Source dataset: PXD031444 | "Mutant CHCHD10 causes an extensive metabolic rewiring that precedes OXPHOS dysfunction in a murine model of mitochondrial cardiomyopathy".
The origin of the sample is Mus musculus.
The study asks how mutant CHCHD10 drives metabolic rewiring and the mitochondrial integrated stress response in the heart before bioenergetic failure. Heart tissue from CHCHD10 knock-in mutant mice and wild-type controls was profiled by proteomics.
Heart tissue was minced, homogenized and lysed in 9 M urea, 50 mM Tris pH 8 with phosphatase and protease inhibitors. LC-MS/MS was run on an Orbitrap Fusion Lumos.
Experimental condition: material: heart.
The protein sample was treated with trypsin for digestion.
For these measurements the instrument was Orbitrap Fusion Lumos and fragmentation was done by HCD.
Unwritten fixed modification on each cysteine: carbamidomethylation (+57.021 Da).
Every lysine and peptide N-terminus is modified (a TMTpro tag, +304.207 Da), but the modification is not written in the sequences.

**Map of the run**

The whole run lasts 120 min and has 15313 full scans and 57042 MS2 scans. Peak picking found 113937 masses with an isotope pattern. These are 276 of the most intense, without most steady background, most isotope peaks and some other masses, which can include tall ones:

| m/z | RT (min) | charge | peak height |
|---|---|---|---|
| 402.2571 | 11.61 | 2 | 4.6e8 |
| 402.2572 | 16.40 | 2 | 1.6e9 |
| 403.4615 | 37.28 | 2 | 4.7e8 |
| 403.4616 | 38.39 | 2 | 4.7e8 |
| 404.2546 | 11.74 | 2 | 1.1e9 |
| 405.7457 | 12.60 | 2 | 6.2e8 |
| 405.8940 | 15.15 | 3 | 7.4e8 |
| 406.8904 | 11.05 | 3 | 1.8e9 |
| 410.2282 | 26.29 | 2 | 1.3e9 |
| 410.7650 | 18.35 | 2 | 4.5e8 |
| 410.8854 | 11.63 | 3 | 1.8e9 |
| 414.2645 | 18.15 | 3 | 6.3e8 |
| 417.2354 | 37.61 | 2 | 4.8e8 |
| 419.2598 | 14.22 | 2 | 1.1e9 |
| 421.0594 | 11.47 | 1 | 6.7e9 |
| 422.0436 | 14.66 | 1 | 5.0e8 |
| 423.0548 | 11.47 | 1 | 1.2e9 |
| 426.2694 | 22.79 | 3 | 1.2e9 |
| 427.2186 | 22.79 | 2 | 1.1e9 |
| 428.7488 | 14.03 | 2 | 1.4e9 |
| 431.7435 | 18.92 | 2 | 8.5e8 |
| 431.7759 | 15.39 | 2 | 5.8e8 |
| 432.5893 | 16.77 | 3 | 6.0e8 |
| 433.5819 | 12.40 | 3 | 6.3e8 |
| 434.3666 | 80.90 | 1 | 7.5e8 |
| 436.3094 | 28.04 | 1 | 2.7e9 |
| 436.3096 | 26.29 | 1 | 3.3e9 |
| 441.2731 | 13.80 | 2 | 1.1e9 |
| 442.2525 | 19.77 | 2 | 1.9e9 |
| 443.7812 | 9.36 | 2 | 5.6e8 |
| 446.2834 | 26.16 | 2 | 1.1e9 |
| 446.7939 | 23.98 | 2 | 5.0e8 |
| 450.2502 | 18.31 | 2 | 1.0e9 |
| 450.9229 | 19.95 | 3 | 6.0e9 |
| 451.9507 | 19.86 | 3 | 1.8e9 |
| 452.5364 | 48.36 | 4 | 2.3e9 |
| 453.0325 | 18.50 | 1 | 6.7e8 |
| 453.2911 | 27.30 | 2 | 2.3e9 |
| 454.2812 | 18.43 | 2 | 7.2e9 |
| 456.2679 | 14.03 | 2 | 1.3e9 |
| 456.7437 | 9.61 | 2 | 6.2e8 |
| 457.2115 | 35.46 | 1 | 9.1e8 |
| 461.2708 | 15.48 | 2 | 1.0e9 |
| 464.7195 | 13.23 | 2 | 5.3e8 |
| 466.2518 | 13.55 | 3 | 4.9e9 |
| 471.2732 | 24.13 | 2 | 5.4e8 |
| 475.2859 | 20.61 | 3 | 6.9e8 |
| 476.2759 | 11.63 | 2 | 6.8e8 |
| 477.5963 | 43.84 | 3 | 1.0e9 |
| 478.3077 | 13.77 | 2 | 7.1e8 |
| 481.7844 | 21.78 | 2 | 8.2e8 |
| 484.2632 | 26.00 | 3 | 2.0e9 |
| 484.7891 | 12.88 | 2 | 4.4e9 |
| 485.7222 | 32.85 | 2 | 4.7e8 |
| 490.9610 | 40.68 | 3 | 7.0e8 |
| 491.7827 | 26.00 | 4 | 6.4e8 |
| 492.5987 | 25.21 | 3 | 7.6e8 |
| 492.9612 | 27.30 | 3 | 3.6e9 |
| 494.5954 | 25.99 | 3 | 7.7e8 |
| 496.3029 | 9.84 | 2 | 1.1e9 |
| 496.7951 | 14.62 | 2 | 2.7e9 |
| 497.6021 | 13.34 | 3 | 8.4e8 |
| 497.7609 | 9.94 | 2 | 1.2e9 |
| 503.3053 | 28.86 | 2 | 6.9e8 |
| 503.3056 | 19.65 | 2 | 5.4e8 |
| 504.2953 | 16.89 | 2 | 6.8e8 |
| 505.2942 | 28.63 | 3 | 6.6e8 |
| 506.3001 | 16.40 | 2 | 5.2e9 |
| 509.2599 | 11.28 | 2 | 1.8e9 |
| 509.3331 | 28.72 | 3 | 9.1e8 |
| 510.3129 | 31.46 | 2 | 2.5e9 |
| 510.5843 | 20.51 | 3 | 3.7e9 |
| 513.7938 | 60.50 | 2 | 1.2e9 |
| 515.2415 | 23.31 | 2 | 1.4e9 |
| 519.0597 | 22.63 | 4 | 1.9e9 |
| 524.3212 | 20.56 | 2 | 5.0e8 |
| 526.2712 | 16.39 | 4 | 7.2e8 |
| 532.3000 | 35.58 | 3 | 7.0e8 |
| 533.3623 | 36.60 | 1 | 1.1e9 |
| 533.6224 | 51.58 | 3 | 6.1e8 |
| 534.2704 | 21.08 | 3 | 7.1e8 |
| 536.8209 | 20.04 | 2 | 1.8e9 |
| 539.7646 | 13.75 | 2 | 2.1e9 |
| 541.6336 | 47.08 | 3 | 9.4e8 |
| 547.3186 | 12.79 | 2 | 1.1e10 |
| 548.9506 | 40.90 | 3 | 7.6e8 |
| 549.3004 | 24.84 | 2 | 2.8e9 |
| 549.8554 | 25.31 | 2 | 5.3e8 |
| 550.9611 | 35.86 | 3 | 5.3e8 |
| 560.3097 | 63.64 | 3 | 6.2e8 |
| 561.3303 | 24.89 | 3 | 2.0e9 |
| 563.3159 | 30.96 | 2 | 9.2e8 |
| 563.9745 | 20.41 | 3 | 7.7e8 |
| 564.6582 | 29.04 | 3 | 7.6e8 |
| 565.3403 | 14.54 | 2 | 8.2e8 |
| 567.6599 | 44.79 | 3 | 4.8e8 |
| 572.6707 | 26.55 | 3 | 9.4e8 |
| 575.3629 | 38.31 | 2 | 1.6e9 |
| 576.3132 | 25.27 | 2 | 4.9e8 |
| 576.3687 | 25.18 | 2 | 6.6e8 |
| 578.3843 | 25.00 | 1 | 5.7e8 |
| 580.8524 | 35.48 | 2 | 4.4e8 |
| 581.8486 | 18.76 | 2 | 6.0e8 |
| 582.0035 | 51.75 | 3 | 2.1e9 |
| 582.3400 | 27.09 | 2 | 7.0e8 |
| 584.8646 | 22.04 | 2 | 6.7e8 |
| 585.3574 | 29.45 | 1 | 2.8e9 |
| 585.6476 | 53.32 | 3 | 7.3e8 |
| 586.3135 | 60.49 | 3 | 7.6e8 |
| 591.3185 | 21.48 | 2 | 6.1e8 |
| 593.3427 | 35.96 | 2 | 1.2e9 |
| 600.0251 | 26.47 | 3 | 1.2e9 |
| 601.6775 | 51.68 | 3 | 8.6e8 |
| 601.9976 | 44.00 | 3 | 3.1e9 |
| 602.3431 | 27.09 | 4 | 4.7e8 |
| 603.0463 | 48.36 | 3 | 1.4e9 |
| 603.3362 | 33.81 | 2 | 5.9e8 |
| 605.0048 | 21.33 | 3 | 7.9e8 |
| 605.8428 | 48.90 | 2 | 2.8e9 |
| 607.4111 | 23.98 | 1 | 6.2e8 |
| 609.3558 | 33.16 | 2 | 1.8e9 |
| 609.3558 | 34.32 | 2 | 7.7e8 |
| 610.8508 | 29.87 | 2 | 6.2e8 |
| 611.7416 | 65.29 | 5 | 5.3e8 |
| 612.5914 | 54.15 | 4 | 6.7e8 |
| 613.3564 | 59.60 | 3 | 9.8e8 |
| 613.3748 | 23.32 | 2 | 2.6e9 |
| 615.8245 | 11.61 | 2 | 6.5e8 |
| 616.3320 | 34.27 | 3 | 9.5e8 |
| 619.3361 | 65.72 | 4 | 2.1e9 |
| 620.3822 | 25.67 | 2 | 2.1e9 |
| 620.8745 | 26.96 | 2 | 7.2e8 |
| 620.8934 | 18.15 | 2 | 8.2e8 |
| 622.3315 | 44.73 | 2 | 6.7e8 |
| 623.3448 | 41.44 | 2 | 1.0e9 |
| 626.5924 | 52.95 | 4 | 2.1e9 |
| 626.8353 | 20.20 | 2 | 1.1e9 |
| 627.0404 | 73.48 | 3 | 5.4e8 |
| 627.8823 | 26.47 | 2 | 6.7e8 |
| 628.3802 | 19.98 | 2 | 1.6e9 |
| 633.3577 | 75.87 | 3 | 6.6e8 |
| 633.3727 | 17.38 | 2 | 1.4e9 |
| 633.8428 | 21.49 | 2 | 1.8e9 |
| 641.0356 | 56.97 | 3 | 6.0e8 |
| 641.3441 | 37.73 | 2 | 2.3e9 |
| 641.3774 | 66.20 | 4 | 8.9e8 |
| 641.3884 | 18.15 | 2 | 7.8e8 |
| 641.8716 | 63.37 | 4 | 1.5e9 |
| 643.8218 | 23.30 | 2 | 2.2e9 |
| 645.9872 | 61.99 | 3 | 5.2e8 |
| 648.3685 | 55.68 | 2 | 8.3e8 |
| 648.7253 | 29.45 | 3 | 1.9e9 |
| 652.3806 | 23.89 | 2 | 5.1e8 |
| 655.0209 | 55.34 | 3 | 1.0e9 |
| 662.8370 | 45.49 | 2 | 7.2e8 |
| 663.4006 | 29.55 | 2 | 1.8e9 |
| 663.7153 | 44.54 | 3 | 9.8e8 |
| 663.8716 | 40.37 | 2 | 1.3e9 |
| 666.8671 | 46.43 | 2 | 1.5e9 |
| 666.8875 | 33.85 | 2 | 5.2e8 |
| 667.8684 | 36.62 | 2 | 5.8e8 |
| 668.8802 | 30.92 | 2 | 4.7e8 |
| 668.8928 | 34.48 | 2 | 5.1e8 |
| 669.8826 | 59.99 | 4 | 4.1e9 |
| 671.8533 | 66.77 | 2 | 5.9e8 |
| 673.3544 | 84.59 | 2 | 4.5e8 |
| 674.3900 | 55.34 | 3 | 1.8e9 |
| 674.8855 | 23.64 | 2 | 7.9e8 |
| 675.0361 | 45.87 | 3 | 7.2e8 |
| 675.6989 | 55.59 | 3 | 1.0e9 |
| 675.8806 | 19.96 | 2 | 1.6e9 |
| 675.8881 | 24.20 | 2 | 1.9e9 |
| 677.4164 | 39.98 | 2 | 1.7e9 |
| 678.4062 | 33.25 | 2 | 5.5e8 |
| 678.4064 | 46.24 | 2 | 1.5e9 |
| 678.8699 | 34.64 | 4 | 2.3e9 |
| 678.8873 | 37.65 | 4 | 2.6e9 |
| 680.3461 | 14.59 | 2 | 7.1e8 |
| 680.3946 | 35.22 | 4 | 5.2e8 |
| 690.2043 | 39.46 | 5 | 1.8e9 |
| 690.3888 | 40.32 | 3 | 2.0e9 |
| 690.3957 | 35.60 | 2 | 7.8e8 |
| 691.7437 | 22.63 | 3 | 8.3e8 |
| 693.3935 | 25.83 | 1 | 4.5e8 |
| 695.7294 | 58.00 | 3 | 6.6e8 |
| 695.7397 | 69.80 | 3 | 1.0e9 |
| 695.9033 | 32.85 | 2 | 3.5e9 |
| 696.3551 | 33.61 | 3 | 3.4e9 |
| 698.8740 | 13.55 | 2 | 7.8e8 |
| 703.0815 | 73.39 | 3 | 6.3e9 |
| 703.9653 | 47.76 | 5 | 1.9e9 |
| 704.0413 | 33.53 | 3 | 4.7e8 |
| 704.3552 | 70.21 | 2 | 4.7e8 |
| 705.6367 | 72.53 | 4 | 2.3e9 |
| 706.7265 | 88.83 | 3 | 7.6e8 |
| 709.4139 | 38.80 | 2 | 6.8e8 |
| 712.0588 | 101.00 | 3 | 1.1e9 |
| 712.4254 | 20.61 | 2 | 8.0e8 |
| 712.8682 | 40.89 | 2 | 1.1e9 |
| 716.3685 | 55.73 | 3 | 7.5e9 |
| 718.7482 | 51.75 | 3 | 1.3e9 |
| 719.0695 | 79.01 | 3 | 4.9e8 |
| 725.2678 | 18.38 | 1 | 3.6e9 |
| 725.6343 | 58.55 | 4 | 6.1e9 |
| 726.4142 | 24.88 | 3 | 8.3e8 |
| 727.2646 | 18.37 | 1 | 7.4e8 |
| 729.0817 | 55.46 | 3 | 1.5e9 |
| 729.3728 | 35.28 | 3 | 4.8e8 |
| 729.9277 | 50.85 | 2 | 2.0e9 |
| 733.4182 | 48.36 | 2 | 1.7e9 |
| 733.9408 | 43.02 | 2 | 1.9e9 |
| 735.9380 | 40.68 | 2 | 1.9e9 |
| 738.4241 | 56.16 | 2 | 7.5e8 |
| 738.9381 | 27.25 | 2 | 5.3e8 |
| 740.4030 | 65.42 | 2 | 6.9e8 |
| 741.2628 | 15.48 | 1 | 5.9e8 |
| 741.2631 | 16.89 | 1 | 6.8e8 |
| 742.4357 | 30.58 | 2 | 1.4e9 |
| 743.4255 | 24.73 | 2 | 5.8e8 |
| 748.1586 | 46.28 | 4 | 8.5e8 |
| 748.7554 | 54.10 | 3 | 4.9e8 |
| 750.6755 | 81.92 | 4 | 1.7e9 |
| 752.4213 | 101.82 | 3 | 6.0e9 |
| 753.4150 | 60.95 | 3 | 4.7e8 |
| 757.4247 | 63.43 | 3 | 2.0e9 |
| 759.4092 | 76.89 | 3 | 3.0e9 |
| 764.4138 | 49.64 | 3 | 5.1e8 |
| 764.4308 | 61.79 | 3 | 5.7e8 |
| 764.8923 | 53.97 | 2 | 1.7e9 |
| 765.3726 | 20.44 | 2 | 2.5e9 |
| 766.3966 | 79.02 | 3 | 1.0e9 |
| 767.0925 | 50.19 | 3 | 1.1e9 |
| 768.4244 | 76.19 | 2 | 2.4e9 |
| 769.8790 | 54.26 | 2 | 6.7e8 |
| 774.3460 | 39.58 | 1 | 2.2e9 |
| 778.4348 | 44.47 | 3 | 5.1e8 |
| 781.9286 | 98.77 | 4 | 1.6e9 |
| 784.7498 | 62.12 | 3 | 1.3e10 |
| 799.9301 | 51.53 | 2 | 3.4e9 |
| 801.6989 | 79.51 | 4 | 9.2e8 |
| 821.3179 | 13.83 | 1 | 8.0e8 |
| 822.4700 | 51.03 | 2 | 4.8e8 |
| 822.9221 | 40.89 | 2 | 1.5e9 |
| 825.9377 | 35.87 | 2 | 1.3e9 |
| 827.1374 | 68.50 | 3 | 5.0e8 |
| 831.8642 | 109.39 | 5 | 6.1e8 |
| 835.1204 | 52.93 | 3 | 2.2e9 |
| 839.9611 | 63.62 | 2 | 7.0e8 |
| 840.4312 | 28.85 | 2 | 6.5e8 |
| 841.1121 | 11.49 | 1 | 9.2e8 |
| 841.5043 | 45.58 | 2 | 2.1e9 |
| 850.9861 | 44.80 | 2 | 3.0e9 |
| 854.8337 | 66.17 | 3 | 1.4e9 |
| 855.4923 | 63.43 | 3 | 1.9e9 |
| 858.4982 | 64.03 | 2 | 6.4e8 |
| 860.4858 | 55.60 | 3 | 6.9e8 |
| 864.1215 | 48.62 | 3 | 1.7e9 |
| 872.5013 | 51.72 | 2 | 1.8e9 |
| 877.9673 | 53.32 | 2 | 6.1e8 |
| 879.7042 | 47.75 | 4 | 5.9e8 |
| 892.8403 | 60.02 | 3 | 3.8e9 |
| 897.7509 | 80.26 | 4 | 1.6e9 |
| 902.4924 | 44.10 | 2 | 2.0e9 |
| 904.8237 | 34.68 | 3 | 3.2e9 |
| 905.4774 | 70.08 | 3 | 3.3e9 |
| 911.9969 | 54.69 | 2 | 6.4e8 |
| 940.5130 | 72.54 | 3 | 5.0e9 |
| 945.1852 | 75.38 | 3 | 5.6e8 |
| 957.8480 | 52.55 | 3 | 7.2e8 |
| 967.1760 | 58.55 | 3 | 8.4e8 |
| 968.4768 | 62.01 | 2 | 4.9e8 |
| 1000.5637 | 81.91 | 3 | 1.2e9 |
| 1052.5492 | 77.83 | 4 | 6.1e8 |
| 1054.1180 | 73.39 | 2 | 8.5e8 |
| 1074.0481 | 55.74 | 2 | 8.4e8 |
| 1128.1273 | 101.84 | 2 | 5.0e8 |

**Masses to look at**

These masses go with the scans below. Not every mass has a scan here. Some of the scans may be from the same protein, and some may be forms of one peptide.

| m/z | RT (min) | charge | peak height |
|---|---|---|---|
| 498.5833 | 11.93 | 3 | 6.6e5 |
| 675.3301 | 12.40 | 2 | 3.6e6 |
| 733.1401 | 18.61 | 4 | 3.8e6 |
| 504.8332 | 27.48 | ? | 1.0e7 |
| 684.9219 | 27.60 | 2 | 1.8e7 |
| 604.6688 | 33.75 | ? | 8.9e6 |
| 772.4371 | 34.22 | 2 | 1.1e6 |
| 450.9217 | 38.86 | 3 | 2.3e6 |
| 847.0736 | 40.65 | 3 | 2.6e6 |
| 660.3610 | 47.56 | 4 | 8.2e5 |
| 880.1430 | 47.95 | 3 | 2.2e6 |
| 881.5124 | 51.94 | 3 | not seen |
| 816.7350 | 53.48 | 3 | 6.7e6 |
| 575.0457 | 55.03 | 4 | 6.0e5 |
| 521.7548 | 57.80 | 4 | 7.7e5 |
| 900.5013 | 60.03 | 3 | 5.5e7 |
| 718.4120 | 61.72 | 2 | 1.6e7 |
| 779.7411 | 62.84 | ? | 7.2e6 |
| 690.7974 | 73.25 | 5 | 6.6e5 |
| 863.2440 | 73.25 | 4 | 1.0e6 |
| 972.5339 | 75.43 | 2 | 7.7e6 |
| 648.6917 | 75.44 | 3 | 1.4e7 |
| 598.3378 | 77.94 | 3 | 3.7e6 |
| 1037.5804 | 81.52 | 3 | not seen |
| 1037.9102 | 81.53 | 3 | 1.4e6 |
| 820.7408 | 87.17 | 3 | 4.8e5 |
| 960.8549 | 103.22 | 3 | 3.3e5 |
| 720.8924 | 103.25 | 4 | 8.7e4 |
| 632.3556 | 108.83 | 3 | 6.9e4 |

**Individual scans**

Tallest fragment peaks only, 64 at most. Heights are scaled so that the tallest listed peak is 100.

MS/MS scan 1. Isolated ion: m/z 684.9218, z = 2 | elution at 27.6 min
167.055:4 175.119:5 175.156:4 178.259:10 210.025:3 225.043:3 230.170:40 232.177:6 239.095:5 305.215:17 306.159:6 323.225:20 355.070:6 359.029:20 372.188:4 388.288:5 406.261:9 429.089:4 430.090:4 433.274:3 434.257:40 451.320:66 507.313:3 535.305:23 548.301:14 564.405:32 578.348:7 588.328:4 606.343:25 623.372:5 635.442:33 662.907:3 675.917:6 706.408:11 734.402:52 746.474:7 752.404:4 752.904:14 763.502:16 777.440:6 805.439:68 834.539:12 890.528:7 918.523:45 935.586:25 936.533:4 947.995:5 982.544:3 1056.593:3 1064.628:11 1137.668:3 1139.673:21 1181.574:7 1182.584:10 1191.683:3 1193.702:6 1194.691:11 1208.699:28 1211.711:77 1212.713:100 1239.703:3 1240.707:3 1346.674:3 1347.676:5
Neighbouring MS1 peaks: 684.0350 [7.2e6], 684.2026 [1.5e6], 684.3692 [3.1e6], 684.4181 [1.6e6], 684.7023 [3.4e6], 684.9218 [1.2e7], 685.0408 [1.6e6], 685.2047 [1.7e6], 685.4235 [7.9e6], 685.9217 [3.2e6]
Interpreted peaks:
- cleaved tag, 305.22
- int. TAQA, 372.19
- a1, 406.26
- b1, 434.26
- y1, 451.32
- a2, 507.31
- b2, 535.31
- y2, 564.41
- a3, 578.35
- b3-H2O, 588.33
- b3, 606.34
- y3, 635.44
- prec-H2O²⁺, 675.92
- a4, 706.41
- b4, 734.40
- y4-NH3, 746.47
- y4, 763.50
- a5, 777.44
- b5, 805.44
- y5, 834.54
- a6, 890.53
- b6, 918.52
- y6, 935.59
Ranked matches:
1) ETAQALK (confidence 0.70)
2) ETAQAIK (confidence 0.30)
These differ only by I and L, which have the same mass.

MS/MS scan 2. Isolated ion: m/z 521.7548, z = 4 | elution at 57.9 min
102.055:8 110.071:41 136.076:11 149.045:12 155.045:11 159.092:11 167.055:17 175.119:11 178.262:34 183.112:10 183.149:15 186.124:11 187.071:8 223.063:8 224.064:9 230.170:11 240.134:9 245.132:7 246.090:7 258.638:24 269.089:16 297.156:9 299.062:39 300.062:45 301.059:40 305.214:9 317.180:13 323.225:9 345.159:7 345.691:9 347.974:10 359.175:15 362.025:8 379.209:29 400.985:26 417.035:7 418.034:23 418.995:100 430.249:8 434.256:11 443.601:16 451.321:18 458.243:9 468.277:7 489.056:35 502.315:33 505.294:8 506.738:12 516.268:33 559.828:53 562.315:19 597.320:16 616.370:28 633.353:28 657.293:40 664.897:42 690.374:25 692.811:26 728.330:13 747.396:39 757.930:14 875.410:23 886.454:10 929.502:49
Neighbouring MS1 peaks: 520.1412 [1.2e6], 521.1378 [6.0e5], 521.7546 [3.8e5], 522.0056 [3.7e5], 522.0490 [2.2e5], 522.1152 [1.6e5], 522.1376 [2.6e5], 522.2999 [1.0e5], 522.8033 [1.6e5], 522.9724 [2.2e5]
Interpreted peaks:
- immonium E, 102.06
- immonium H, 110.07
- immonium Y, 136.08
- immonium W, 159.09
- y1, 175.12
- y4²⁺, 258.64
- cleaved tag, 305.21
- y3, 379.21
- b1, 468.28
- b5²⁺, 506.74
- y4, 516.27
- b2, 597.32
- b7²⁺, 657.29
- b8²⁺, 692.81
- b9²⁺, 728.33
- b4, 875.41
- y8, 886.45
Ranked matches:
1) YEYDHWDAAIHGFR (confidence 0.99)

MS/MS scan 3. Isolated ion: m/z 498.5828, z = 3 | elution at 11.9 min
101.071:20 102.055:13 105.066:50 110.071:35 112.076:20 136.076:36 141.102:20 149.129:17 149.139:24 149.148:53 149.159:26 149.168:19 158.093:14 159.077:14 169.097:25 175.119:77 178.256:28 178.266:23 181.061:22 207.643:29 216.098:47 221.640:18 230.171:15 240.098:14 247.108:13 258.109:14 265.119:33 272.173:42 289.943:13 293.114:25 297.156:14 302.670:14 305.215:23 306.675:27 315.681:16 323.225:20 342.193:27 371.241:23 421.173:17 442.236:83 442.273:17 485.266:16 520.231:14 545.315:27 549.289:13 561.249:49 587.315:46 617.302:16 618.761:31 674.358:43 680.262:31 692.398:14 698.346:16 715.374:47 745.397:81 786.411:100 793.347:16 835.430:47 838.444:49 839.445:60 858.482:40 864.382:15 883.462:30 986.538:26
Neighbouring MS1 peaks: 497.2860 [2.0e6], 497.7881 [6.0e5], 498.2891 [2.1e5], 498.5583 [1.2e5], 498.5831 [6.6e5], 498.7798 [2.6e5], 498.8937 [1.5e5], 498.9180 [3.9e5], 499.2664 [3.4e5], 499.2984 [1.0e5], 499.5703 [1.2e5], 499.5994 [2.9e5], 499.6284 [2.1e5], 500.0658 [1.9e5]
Interpreted peaks:
- immonium H, 110.07
- y1-NH3, 158.09
- y1, 175.12
- b1²⁺, 221.64
- cleaved tag, 305.22
- b3-H2O²⁺, 306.68
- b3²⁺, 315.68
- b4-H2O²⁺, 342.19
- b1, 442.27
- y4, 520.23
- y5, 680.26
- y6, 793.35
- y7, 864.38
Ranked matches:
1) HTSALCNACR (confidence 0.99)

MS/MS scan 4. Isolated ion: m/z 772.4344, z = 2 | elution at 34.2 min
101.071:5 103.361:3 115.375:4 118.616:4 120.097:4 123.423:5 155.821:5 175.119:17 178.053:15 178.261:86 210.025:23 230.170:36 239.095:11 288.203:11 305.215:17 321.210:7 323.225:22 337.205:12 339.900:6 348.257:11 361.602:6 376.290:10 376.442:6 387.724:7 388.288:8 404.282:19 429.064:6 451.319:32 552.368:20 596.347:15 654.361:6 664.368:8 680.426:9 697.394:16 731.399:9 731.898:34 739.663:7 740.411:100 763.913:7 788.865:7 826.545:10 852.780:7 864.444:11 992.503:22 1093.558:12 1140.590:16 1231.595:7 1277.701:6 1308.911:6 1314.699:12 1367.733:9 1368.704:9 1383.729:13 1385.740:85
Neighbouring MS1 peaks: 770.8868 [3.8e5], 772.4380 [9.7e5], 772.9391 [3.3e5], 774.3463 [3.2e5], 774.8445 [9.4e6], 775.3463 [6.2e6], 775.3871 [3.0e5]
Interpreted peaks:
- immonium Q, 101.07
- cleaved tag, 305.22
- a1, 376.29
- b1, 404.28
- y1, 451.32
- y2, 552.37
- b3, 664.37
- y3, 680.43
- b5, 864.44
- b6, 992.50
- b7, 1093.56
- y7, 1140.59
Ranked matches:
1) VMEAEQTK (confidence 0.98)

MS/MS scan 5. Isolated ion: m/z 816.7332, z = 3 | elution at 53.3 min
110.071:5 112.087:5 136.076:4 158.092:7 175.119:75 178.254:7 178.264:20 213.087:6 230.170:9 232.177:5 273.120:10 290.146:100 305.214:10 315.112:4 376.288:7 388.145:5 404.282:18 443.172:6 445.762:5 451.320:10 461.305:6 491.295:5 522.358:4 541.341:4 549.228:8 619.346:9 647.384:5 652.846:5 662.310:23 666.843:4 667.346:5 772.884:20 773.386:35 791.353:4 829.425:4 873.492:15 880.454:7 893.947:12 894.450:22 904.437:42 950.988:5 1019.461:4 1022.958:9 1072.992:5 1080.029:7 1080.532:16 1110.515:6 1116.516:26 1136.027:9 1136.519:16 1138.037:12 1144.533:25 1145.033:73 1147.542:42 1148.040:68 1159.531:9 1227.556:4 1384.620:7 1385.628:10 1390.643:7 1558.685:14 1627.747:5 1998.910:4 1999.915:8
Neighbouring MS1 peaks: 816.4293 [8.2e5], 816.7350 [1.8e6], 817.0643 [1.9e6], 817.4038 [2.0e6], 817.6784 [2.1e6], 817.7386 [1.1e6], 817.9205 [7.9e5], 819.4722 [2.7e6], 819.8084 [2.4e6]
Interpreted peaks:
- immonium R-NH3, 112.09
- y1-NH3, 158.09
- y1, 175.12
- int. PD, 213.09
- y2-NH3, 273.12
- y2, 290.15
- cleaved tag, 305.21
- int. PGC, 315.11
- a1, 376.29
- y3-NH3, 388.15
- b1, 404.28
- int. PGCQ, 443.17
- b5²⁺, 445.76
- b2, 461.31
- y5, 549.23
- b3, 647.38
- y6, 662.31
- b9²⁺, 666.84
- b9²⁺ isotope, 667.35
- b11²⁺, 772.88
- b11²⁺ isotope, 773.39
- y7, 791.35
- b12²⁺, 829.43
- b5-NH3, 873.49
- b13²⁺, 893.95
- b13²⁺ isotope, 894.45
- y8, 904.44
- y9, 1019.46
- y18²⁺, 1022.96
- b17²⁺, 1080.03
- b17²⁺ isotope, 1080.53
- y10, 1116.52
- y11-NH3, 1227.56
- y14, 1558.69
Ranked matches:
1) VGWSRPGCQPDLELGSDDR (confidence 0.99)

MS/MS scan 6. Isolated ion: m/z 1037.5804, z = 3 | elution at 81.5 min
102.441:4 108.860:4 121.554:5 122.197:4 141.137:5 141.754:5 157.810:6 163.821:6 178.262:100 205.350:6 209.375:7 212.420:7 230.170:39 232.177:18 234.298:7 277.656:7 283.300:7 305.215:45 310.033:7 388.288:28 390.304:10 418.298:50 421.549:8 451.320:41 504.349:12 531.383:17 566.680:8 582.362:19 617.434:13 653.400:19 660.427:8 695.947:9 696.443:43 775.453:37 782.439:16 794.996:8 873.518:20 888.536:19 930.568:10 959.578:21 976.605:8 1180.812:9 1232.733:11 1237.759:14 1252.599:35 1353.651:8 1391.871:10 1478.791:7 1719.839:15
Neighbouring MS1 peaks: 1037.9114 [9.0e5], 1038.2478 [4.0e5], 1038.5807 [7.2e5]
Interpreted peaks:
- cleaved tag, 305.22
- a1, 390.30
- b1, 418.30
- y1, 451.32
- int. AK, 504.35
- b2, 531.38
- y2, 582.36
- int. LAK, 617.43
- y3, 653.40
- b3, 660.43
- b7²⁺, 696.44
- b4, 775.45
- y4, 782.44
- b11²⁺, 873.52
- b5, 888.54
- b6, 959.58
- y8, 1252.60
- b7, 1391.87
- y13, 1719.84
Ranked matches:
1) LIEDLAKPGAELPEEDEAMK (confidence 0.99)

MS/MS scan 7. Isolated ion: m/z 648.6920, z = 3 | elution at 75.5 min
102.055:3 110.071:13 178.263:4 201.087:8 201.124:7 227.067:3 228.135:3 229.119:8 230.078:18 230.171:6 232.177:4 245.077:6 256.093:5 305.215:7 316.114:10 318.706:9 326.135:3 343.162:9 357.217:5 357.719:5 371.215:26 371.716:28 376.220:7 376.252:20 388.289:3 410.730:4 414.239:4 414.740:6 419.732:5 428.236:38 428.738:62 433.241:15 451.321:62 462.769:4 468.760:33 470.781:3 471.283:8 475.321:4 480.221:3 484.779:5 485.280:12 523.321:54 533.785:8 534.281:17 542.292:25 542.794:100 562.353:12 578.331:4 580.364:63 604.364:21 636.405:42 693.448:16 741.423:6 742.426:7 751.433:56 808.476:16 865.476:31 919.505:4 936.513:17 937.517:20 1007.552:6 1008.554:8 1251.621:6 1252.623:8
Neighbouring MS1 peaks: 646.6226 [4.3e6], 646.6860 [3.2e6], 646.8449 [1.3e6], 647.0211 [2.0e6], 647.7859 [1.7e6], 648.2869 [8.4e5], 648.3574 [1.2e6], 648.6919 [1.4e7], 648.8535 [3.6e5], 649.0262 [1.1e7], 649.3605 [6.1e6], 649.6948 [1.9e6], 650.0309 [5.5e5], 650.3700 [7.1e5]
Interpreted peaks:
- immonium E, 102.06
- int. AE, 201.09
- int. LD-CO, 201.12
- int. ED-H2O, 227.07
- int. LD, 229.12
- int. DN, 230.08
- int. ED, 245.08
- cleaved tag, 305.22
- int. AED, 316.11
- int. LDN, 343.16
- b1, 376.25
- y1, 451.32
- b2, 523.32
- y2-H2O, 562.35
- y2, 580.36
- b3, 636.41
- y3, 693.45
- b4, 751.43
- y4, 808.48
- b5, 865.48
- y5-H2O, 919.51
- b6, 936.51
- y5, 937.52
- b7, 1007.55
- y6, 1008.55
- b9, 1251.62
- b9 isotope, 1252.62
Ranked matches:
1) AFLDNAAEDLEK (confidence 0.99)

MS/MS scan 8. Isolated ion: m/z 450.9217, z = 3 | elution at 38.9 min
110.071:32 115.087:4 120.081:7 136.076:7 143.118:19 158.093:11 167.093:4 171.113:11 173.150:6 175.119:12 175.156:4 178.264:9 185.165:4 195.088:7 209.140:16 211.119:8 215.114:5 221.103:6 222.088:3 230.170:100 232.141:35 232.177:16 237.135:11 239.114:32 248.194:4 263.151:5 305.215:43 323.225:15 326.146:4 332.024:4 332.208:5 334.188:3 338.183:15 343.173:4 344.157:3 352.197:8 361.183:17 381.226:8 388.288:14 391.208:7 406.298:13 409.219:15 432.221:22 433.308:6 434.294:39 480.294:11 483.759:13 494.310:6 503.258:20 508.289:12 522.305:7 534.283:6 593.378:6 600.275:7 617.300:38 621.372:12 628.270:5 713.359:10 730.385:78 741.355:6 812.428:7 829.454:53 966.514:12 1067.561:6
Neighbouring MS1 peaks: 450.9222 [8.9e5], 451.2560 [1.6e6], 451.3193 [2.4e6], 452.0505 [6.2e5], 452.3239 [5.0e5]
Interpreted peaks: nothing assigned
Ranked matches: no peptide assigned

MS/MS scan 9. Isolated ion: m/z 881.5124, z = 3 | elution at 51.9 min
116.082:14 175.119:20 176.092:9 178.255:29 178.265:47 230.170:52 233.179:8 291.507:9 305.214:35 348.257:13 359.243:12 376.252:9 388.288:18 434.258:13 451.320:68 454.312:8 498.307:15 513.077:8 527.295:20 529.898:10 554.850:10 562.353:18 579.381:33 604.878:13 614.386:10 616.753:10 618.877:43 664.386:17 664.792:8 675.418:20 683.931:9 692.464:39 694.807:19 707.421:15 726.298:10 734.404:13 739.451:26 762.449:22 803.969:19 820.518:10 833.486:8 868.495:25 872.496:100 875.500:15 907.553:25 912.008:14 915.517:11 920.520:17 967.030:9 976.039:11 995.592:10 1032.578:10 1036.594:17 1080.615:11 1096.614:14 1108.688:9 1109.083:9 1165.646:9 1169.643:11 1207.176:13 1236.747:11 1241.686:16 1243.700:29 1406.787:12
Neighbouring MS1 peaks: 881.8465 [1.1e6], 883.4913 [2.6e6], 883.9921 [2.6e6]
Interpreted peaks:
- cleaved tag, 305.21
- b1, 434.26
- y1, 451.32
- b3²⁺, 498.31
- b4²⁺, 554.85
- y2-NH3, 562.35
- y2, 579.38
- b5²⁺, 618.88
- b6²⁺, 675.42
- y3, 692.46
- b7²⁺, 739.45
- b8²⁺, 803.97
- y4, 820.52
- b9²⁺, 868.50
- prec-H2O³⁺, 875.50
- y5, 907.55
- b10²⁺, 912.01
- b11-H2O²⁺, 967.03
- b11²⁺, 976.04
- b3, 995.59
- b12²⁺, 1032.58
- y6, 1036.59
- b13²⁺, 1096.61
- b4, 1108.69
- y7, 1165.65
- b5, 1236.75
- y9, 1406.79
Ranked matches:
1) EEKLQLQEESQLQK (confidence 0.99)

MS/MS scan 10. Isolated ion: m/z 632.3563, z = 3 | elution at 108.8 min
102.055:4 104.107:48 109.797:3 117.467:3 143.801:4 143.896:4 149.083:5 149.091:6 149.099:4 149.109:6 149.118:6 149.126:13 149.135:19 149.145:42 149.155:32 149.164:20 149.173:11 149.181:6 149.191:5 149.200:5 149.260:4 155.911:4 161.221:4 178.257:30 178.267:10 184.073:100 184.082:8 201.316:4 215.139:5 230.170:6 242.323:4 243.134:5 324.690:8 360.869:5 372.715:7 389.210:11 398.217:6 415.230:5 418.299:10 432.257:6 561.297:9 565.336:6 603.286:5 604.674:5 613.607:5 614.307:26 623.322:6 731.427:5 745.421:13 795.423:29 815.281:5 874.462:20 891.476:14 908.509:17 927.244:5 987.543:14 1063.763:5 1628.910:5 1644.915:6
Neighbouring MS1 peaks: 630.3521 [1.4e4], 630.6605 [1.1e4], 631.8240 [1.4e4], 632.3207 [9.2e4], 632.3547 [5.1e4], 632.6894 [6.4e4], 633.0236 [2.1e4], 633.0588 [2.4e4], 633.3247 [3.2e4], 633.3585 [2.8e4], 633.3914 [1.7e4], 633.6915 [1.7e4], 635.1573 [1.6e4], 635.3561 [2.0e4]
Interpreted peaks:
- immonium E, 102.06
- y4-NH3, 415.23
- b1, 418.30
- y4, 432.26
- y5, 561.30
- b2, 565.34
- b4-CH4SO, 731.43
- y7, 745.42
- b4, 795.42
- y8, 874.46
- b5, 908.51
- y9, 987.54
Ranked matches:
1) LM(ox)TEIIELAESGIR (confidence 0.99)

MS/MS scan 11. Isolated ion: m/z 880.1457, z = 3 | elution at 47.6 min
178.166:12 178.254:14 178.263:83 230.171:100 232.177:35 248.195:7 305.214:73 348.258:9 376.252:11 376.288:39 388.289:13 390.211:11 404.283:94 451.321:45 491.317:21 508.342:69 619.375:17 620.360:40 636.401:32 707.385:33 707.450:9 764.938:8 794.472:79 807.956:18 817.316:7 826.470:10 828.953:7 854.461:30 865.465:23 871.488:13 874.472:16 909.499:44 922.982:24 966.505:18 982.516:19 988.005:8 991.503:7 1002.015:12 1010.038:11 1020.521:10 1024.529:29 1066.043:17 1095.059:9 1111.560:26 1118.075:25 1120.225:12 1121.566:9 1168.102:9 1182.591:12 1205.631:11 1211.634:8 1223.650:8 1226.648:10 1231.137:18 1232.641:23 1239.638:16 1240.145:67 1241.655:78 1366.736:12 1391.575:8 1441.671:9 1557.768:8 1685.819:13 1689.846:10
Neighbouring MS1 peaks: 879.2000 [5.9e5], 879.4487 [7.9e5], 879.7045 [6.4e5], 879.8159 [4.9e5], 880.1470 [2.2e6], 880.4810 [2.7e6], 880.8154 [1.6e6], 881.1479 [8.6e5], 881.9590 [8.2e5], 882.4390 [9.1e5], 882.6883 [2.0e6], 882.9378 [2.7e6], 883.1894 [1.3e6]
Interpreted peaks:
- cleaved tag, 305.21
- a1, 376.29
- b1, 404.28
- y1, 451.32
- b2, 491.32
- y2, 508.34
- y3-NH3, 619.38
- b3, 620.36
- y3, 636.40
- b4, 707.39
- y5, 794.47
- b9²⁺, 807.96
- a5, 826.47
- y10²⁺, 828.95
- b5, 854.46
- b10²⁺, 865.47
- prec-NH3³⁺, 874.47
- y6, 909.50
- b11²⁺, 922.98
- b12²⁺, 966.51
- b6, 982.52
- b13²⁺, 1002.02
- y13²⁺, 1010.04
- y7, 1024.53
- b14²⁺, 1066.04
- b7, 1111.56
- y15²⁺, 1118.08
- b8, 1182.59
Ranked matches:
1) VSESFQEAKDDSAQGK (confidence 0.99)

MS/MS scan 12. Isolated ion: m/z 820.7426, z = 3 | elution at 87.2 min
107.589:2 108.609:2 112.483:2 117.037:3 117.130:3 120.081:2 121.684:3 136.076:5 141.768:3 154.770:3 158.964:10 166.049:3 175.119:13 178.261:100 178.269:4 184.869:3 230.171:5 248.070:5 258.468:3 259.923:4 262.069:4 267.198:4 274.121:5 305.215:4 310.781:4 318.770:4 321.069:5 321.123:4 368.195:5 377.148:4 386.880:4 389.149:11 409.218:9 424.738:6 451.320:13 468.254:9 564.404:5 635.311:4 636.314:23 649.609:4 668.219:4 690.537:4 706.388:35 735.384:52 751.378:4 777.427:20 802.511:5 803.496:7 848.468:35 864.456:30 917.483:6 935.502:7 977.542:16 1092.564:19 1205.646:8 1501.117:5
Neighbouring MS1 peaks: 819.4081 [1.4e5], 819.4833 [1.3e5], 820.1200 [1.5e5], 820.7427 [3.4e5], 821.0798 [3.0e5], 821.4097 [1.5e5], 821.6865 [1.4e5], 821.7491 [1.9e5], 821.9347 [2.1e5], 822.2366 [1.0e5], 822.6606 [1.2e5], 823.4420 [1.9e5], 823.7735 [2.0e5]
Interpreted peaks:
- immonium F, 120.08
- y1, 175.12
- int. SC, 248.07
- int. CL, 274.12
- cleaved tag, 305.22
- int. CC, 321.07
- int. CLD, 389.15
- y3, 409.22
- b3, 636.31
- y6, 706.39
- b4, 735.38
- y7, 777.43
- b5, 848.47
- y8, 864.46
- b6-H2O, 917.48
- b6, 935.50
- y9, 977.54
- y10, 1092.56
- y11, 1205.65
Ranked matches:
1) TDDVISCCLDLSAPSISFR (confidence 0.99)

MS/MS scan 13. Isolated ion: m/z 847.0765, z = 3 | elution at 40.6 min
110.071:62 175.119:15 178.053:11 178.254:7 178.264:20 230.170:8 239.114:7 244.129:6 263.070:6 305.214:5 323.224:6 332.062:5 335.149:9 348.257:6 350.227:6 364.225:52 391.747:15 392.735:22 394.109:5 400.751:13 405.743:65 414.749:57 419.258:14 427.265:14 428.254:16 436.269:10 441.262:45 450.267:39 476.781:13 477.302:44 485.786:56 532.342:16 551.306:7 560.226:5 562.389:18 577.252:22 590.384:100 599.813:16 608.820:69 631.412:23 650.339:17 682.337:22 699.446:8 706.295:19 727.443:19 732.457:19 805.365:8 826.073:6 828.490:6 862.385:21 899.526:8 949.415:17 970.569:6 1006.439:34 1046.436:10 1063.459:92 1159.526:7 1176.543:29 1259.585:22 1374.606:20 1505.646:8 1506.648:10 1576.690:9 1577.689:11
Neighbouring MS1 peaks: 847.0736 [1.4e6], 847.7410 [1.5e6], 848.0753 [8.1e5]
Interpreted peaks:
- immonium H, 110.07
- y1, 175.12
- int. HT, 239.11
- int. TAA, 244.13
- int. DM(ox), 263.07
- cleaved tag, 305.21
- y2, 335.15
- b4²⁺, 364.23
- int. MDM(ox), 394.11
- b5-H2O²⁺, 405.74
- b5²⁺, 414.75
- b6-H2O²⁺, 441.26
- b6²⁺, 450.27
- b7-H2O²⁺, 476.78
- b2, 477.30
- b7²⁺, 485.79
- b8²⁺, 551.31
- y4-NH3, 560.23
- a3, 562.39
- y4, 577.25
- b3, 590.38
- b9-H2O²⁺, 599.81
- b9²⁺, 608.82
- b10²⁺, 682.34
- a4, 699.45
- y5, 706.30
- b4, 727.44
- y6, 805.37
- b5, 828.49
- y7, 862.39
- b6, 899.53
- y8, 949.42
- b7, 970.57
- y9, 1006.44
- y10-NH3, 1046.44
- y10, 1063.46
- y11-NH3, 1159.53
- y11, 1176.54
- y12-CH4SO, 1259.59
- y13-CH4SO, 1374.61
- y14-CH4SO, 1505.65
- y14-CH4SO isotope, 1506.65
- y15-CH4SO, 1576.69
- y15-CH4SO isotope, 1577.69
Ranked matches:
1) TAIHTAAMDM(ox)LGGSGVENQCR (confidence 0.99)

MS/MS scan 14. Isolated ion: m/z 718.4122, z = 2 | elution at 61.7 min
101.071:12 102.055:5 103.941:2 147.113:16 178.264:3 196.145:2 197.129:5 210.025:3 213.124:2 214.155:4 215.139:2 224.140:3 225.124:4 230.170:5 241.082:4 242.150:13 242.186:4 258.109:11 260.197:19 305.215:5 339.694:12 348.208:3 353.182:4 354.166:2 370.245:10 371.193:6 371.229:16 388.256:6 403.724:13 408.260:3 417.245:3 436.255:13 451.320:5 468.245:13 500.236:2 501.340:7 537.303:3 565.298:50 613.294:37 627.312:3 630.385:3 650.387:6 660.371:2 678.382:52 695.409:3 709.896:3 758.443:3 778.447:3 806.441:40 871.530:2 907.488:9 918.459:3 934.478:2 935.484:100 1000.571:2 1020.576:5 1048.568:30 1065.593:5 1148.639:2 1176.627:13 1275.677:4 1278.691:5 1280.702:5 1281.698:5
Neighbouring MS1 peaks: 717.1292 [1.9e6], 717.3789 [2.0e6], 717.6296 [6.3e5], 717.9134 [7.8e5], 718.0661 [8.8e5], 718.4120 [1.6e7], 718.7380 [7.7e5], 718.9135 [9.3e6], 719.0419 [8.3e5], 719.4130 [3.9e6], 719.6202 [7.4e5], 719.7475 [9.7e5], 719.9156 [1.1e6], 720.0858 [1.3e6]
Interpreted peaks:
- immonium E, 102.06
- cleaved tag, 305.22
- a1, 408.26
- y3, 417.25
- b1, 436.26
- a2, 537.30
- b2, 565.30
- a3, 650.39
- b3-H2O, 660.37
- b3, 678.38
- prec-NH3²⁺, 709.90
- y6, 758.44
- y7, 871.53
- y8, 1000.57
Ranked matches:
1) MELEIVELR (confidence 0.65)
2) MEELIVELR (confidence 0.10)
3) another sequence or form (confidence 0.25)
The peaks leave doubt about the order of one residue pair.

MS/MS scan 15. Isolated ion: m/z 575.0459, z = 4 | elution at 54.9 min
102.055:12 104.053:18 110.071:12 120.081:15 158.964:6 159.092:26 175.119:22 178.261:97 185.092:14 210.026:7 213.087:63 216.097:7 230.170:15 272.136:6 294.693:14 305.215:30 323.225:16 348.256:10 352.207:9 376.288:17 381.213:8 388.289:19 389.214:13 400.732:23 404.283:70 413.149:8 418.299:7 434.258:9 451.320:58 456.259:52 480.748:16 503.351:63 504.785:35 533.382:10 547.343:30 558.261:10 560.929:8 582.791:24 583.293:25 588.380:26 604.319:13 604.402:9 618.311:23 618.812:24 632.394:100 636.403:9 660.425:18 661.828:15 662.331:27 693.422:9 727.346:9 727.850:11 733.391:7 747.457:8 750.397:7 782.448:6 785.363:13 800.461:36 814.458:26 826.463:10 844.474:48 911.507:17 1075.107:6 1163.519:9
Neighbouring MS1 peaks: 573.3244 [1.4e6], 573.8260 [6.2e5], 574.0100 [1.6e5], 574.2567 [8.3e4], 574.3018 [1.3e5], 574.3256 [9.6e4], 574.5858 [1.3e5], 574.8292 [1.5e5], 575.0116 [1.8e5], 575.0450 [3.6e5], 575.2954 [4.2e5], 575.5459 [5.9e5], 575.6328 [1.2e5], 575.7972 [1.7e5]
Interpreted peaks:
- immonium E, 102.06
- immonium M, 104.05
- immonium H, 110.07
- immonium F, 120.08
- int. PD-CO, 185.09
- int. PD, 213.09
- int. SAG, 216.10
- y2²⁺, 294.69
- cleaved tag, 305.22
- y3²⁺, 352.21
- a1, 376.29
- y4²⁺, 400.73
- b1, 404.28
- y1, 451.32
- y5²⁺, 480.75
- b2, 503.35
- y7²⁺, 582.79
- y7²⁺ isotope, 583.29
- y2, 588.38
- a3, 604.40
- y8²⁺, 618.31
- y8²⁺ isotope, 618.81
- b3, 632.39
- y9²⁺, 661.83
- y10²⁺, 727.35
- y10²⁺ isotope, 727.85
- y4-H2O, 782.45
- y4, 800.46
- b5-H2O, 826.46
- b5, 844.47
Ranked matches:
1) VVEPDMSAGFCPDHK (confidence 0.99)

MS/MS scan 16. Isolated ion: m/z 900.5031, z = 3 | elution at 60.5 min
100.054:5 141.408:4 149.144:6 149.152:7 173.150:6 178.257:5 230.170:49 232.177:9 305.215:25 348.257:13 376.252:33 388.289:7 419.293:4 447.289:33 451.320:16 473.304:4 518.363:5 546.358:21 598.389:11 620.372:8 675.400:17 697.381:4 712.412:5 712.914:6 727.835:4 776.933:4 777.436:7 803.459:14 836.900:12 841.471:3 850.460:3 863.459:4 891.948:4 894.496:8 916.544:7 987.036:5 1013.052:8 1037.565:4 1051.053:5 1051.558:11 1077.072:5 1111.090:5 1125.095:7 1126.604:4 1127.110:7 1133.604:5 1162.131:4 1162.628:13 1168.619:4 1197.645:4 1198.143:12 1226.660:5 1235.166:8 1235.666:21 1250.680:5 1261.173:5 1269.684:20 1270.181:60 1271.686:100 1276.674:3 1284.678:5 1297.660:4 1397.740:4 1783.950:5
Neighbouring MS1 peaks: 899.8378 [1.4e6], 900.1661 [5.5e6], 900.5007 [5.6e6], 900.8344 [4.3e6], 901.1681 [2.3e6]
Interpreted peaks:
- cleaved tag, 305.22
- y1, 451.32
- y2, 598.39
- y9²⁺, 712.91
- y10²⁺, 777.44
- y11²⁺, 841.47
- prec-H2O³⁺, 894.50
- b15²⁺, 1051.56
- b16²⁺, 1125.10
- y16²⁺, 1133.60
Ranked matches:
1) EFRSPPQEQINMLLNFK (confidence 0.25)
2) another sequence or form (confidence 0.75)

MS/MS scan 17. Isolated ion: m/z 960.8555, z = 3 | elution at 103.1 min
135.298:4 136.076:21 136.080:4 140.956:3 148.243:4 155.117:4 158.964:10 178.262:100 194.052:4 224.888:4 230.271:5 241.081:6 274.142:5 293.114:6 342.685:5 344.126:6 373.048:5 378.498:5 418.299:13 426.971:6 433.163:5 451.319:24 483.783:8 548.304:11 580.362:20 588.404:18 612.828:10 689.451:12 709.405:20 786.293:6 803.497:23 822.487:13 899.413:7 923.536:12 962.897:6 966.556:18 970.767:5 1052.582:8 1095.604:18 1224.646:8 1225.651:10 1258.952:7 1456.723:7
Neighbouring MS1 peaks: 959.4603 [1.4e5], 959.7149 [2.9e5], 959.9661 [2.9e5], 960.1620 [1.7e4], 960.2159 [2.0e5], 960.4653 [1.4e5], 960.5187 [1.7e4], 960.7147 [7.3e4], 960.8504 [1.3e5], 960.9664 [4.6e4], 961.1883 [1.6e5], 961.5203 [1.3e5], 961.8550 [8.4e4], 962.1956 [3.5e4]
Interpreted peaks:
- immonium Y, 136.08
- int. YE, 293.11
- b1, 418.30
- y1, 451.32
- y2, 580.36
- b3, 588.40
- b4, 689.45
- y3, 709.41
- b5, 803.50
- y4, 822.49
- y5, 923.54
- b6, 966.56
- y6, 1052.58
- b7, 1095.60
- b8, 1224.65
- b8 isotope, 1225.65
- b10-H2O, 1456.72
Ranked matches:
1) IGITNYEEYSLIQETIEEK (confidence 0.99)

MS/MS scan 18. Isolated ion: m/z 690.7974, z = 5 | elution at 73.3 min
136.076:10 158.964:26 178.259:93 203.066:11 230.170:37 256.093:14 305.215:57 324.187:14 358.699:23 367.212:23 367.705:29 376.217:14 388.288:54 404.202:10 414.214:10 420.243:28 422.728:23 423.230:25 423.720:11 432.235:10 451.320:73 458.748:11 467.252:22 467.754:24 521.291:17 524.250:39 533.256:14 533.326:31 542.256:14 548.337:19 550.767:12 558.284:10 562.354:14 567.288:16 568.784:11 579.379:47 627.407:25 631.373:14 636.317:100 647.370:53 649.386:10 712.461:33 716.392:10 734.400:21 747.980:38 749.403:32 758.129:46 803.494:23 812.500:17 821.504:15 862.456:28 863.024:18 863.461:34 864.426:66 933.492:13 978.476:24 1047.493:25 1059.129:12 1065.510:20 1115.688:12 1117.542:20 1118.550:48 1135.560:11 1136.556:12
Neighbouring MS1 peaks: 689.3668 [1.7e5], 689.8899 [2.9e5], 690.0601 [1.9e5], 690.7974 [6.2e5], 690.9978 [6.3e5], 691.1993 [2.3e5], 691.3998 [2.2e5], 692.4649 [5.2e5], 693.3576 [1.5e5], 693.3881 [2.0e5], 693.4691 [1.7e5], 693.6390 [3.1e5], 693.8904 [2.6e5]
Interpreted peaks:
- cleaved tag, 305.22
- y1, 451.32
- b2, 521.29
- y2-NH3, 562.35
- y2, 579.38
- y5²⁺, 627.41
- int. DKT-H2O, 631.37
- b3, 636.32
- int. DKT, 649.39
- y7²⁺, 712.46
- y8²⁺, 747.98
- b4, 749.40
- y12³⁺, 758.13
- y4-H2O, 803.49
- y9²⁺, 812.50
- y4, 821.50
- y10²⁺, 863.02
- b10²⁺, 863.46
- b5, 864.43
- b6, 978.48
- b7-H2O, 1047.49
- b7, 1065.51
Ranked matches:
1) SEDLDNSIDKTEAGIKELQK (confidence 0.99)

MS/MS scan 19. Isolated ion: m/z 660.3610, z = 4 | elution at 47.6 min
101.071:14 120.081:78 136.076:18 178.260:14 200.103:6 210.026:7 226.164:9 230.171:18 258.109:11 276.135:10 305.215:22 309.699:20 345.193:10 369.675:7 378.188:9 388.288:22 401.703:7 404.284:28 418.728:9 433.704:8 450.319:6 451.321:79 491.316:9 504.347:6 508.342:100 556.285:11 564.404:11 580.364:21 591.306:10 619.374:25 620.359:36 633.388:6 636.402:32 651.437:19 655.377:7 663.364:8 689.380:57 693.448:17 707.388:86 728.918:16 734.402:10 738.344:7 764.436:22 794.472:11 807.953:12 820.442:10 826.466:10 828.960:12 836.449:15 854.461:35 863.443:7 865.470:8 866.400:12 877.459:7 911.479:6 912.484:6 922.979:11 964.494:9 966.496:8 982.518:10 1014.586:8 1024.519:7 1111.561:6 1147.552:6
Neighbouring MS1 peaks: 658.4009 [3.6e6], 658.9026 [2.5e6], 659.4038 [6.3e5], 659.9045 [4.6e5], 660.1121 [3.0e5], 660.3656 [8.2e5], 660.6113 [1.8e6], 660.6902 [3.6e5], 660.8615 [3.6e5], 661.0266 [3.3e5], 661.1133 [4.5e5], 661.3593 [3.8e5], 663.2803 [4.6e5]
Same neutral mass as scan 11, at another charge and at about the same time. Recurring here: scan 11's b11²⁺, b12²⁺, y1, y2, y3, y5, y7 and y10²⁺.
Interpreted peaks:
- immonium Q, 101.07
- immonium F, 120.08
- int. AQ, 200.10
- y1²⁺, 226.16
- int. QE, 258.11
- int. FQ, 276.14
- cleaved tag, 305.22
- b1, 404.28
- y1, 451.32
- b2, 491.32
- int. AK, 504.35
- y2, 508.34
- y3-NH3, 619.37
- b3, 620.36
- int. EAK, 633.39
- y3, 636.40
- int. KDD, 663.36
- b4-H2O, 689.38
- b4, 707.39
- y8²⁺, 728.92
- int. AKDD, 734.40
- y9²⁺, 764.44
- y5, 794.47
- b9²⁺, 807.95
- y10-NH3²⁺, 820.44
- a5, 826.47
- y10²⁺, 828.96
- b5-H2O, 836.45
- b5, 854.46
- b10²⁺, 865.47
- b11²⁺, 922.98
- b12²⁺, 966.50
- b6, 982.52
- y7, 1024.52
- b7, 1111.56
Ranked matches:
1) VSESFQEAKDDSAQGK (confidence 0.99)

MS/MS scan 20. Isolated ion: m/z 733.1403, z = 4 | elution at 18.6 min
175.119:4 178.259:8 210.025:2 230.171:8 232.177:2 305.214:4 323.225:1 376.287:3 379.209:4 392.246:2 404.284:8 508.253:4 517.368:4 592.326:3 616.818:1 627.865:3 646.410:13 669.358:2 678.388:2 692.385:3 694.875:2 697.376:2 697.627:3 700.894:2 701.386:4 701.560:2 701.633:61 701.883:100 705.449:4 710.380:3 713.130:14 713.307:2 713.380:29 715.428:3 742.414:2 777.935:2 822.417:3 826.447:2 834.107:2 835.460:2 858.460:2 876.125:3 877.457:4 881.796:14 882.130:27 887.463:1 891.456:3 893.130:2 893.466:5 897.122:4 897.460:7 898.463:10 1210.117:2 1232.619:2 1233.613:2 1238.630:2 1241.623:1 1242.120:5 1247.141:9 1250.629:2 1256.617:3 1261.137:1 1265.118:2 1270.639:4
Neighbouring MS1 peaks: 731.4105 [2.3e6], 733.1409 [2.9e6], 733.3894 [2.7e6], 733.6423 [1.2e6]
Interpreted peaks: nothing assigned
Ranked matches: unidentified

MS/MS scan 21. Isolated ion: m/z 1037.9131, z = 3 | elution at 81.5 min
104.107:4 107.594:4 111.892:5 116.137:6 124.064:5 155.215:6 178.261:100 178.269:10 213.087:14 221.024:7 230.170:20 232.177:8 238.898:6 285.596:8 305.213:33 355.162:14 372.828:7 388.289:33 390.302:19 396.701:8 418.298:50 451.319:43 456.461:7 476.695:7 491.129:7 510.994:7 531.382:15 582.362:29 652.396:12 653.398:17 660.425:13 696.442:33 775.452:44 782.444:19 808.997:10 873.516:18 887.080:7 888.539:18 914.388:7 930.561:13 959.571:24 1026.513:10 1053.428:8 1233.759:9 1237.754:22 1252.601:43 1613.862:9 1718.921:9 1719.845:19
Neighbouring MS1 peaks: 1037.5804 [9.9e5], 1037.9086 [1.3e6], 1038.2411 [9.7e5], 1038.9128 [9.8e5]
Interpreted peaks:
- cleaved tag, 305.21
- int. PGAE, 355.16
- a1, 390.30
- b1, 418.30
- y1, 451.32
- b2, 531.38
- y2, 582.36
- y3, 653.40
- b3, 660.43
- b7²⁺, 696.44
- b4, 775.45
- y4, 782.44
- b10²⁺, 809.00
- b11²⁺, 873.52
- b5, 888.54
- b6, 959.57
- y6, 1026.51
- y8, 1252.60
- y13, 1719.85
Ranked matches:
1) LIEDLAKPGAELPEEDEAMK picked at isotope +1 (confidence 0.99)

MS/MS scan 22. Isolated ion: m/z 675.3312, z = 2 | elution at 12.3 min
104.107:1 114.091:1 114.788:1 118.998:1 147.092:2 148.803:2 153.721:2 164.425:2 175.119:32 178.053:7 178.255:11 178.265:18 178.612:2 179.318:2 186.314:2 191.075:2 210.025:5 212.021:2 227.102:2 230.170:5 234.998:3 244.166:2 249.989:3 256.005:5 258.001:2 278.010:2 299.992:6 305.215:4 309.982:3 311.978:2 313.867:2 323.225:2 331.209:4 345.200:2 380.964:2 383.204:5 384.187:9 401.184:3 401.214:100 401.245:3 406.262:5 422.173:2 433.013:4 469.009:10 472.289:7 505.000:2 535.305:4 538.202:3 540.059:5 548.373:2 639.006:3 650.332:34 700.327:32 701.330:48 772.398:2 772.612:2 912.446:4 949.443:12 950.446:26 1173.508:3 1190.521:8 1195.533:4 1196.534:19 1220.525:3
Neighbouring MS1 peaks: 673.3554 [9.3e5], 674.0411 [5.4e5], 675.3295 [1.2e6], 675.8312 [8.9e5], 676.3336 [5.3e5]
Interpreted peaks:
- y1, 175.12
- int. PE, 227.10
- cleaved tag, 305.22
- y3-H2O, 383.20
- y3-NH3, 384.19
- y3, 401.21
- b1, 406.26
- b2, 535.31
- b3, 650.33
- y6, 700.33
- b6, 949.44
Ranked matches:
1) TEDPSDPER (confidence 0.90)

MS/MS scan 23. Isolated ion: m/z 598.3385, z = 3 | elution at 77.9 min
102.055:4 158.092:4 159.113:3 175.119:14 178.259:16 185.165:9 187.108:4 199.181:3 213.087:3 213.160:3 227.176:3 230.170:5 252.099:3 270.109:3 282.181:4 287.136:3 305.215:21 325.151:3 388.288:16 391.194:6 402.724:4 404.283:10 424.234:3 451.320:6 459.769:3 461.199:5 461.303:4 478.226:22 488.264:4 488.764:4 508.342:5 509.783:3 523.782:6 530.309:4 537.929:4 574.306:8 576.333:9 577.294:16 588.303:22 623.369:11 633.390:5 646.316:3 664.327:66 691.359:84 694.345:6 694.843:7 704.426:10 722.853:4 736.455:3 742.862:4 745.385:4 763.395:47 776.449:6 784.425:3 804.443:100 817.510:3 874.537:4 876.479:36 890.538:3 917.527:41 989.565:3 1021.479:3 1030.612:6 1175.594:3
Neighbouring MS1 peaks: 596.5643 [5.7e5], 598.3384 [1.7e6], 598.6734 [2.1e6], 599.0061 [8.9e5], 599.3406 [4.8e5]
Interpreted peaks:
- immonium E, 102.06
- y1-NH3, 158.09
- int. VS-CO, 159.11
- y1, 175.12
- int. LV-CO, 185.17
- int. VS, 187.11
- int. LI-CO, 199.18
- int. LV, 213.16
- int. LI, 227.18
- y2-NH3, 287.14
- cleaved tag, 305.22
- y3, 391.19
- b1, 404.28
- y4-NH3, 461.20
- b2, 461.30
- y4, 478.23
- b3, 576.33
- y5, 577.29
- y6-H2O, 646.32
- y6, 664.33
- b4, 691.36
- y7-H2O, 745.39
- y7, 763.40
- a5, 776.45
- b5, 804.44
- y8, 876.48
- b6, 917.53
- y9, 989.57
- b7, 1030.61
Ranked matches:
1) VGDDLILVSVSSER (confidence 0.99)

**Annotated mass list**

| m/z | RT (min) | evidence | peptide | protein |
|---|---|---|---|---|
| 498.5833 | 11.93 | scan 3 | HTSALCNACR | Tln2 |
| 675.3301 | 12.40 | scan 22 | TEDPSDPER | Ryr2 |
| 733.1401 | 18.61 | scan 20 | unassigned | - |
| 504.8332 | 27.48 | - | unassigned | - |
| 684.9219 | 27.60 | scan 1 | ETAQALK (I or L uncertain) | Tln2 (or a close relative) |
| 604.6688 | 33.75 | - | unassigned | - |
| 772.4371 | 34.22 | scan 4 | VMEAEQTK | Sh3bp5 |
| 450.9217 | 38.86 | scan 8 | unassigned | - |
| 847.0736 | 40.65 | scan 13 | TAIHTAAMDM(ox)LGGSGVENQCR | Hsdl2 |
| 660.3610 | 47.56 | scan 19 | VSESFQEAKDDSAQGK | Tfam |
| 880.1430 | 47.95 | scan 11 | VSESFQEAKDDSAQGK | Tfam |
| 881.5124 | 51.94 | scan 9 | EEKLQLQEESQLQK | Hsdl2 |
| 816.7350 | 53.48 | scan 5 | VGWSRPGCQPDLELGSDDR | Ryr2 |
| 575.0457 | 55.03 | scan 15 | VVEPDMSAGFCPDHK | Ryr2 |
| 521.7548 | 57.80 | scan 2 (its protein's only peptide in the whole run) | YEYDHWDAAIHGFR | Alkbh7 (rests on one peptide) |
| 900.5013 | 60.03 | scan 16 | EFRSPPQEQINMLLNFK (only a guess) | Ryr2, if the peptide is right |
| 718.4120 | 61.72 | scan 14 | MELEIVELR (uncertain) | - |
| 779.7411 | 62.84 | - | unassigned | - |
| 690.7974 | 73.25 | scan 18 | SEDLDNSIDKTEAGIKELQK | Smc3 |
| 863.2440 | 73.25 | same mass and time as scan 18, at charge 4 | SEDLDNSIDKTEAGIKELQK | Smc3 |
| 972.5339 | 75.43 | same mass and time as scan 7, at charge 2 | AFLDNAAEDLEK | Ryr2 |
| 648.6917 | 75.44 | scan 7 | AFLDNAAEDLEK | Ryr2 |
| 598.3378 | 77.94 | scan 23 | VGDDLILVSVSSER | Ryr2 (or a close relative) |
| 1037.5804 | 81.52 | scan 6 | LIEDLAKPGAELPEEDEAMK | Ryr2 |
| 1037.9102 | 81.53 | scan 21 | LIEDLAKPGAELPEEDEAMK picked at isotope +1 | Ryr2 |
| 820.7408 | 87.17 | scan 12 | TDDVISCCLDLSAPSISFR | Ryr2 |
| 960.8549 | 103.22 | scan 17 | IGITNYEEYSLIQETIEEK | Tln2 |
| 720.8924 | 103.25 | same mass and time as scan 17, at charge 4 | IGITNYEEYSLIQETIEEK | Tln2 |
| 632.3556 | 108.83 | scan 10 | LM(ox)TEIIELAESGIR | Ryr2 |

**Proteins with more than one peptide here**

- Scans 1, 3 and 17: 3 peptides of Talin-2 (Tln2, Q71LX4). These scans cover residues 121-139, 1126-1132 and 1504-1513 of its 2375 residues. 1 of the peptides could also come from a close relative.
- Scans 5, 6, 7, 10, 12, 15, 21, 22 and 23: 8 peptides of Ryanodine receptor 2 (Ryr2, E9Q401). These scans cover residues 177-190, 751-769, 1115-1133, 2450-2464, 3058-3069, 3213-3226, 3537-3545 and 3639-3658 of its 4966 residues. 1 of the peptides could also come from a close relative. Scan 16 may belong here too.
- Scans 9 and 13: 2 peptides of Hydroxysteroid dehydrogenase-like protein 2 (Hsdl2, Q2TPA8). These scans cover residues 199-219 and 296-309 of its 490 residues.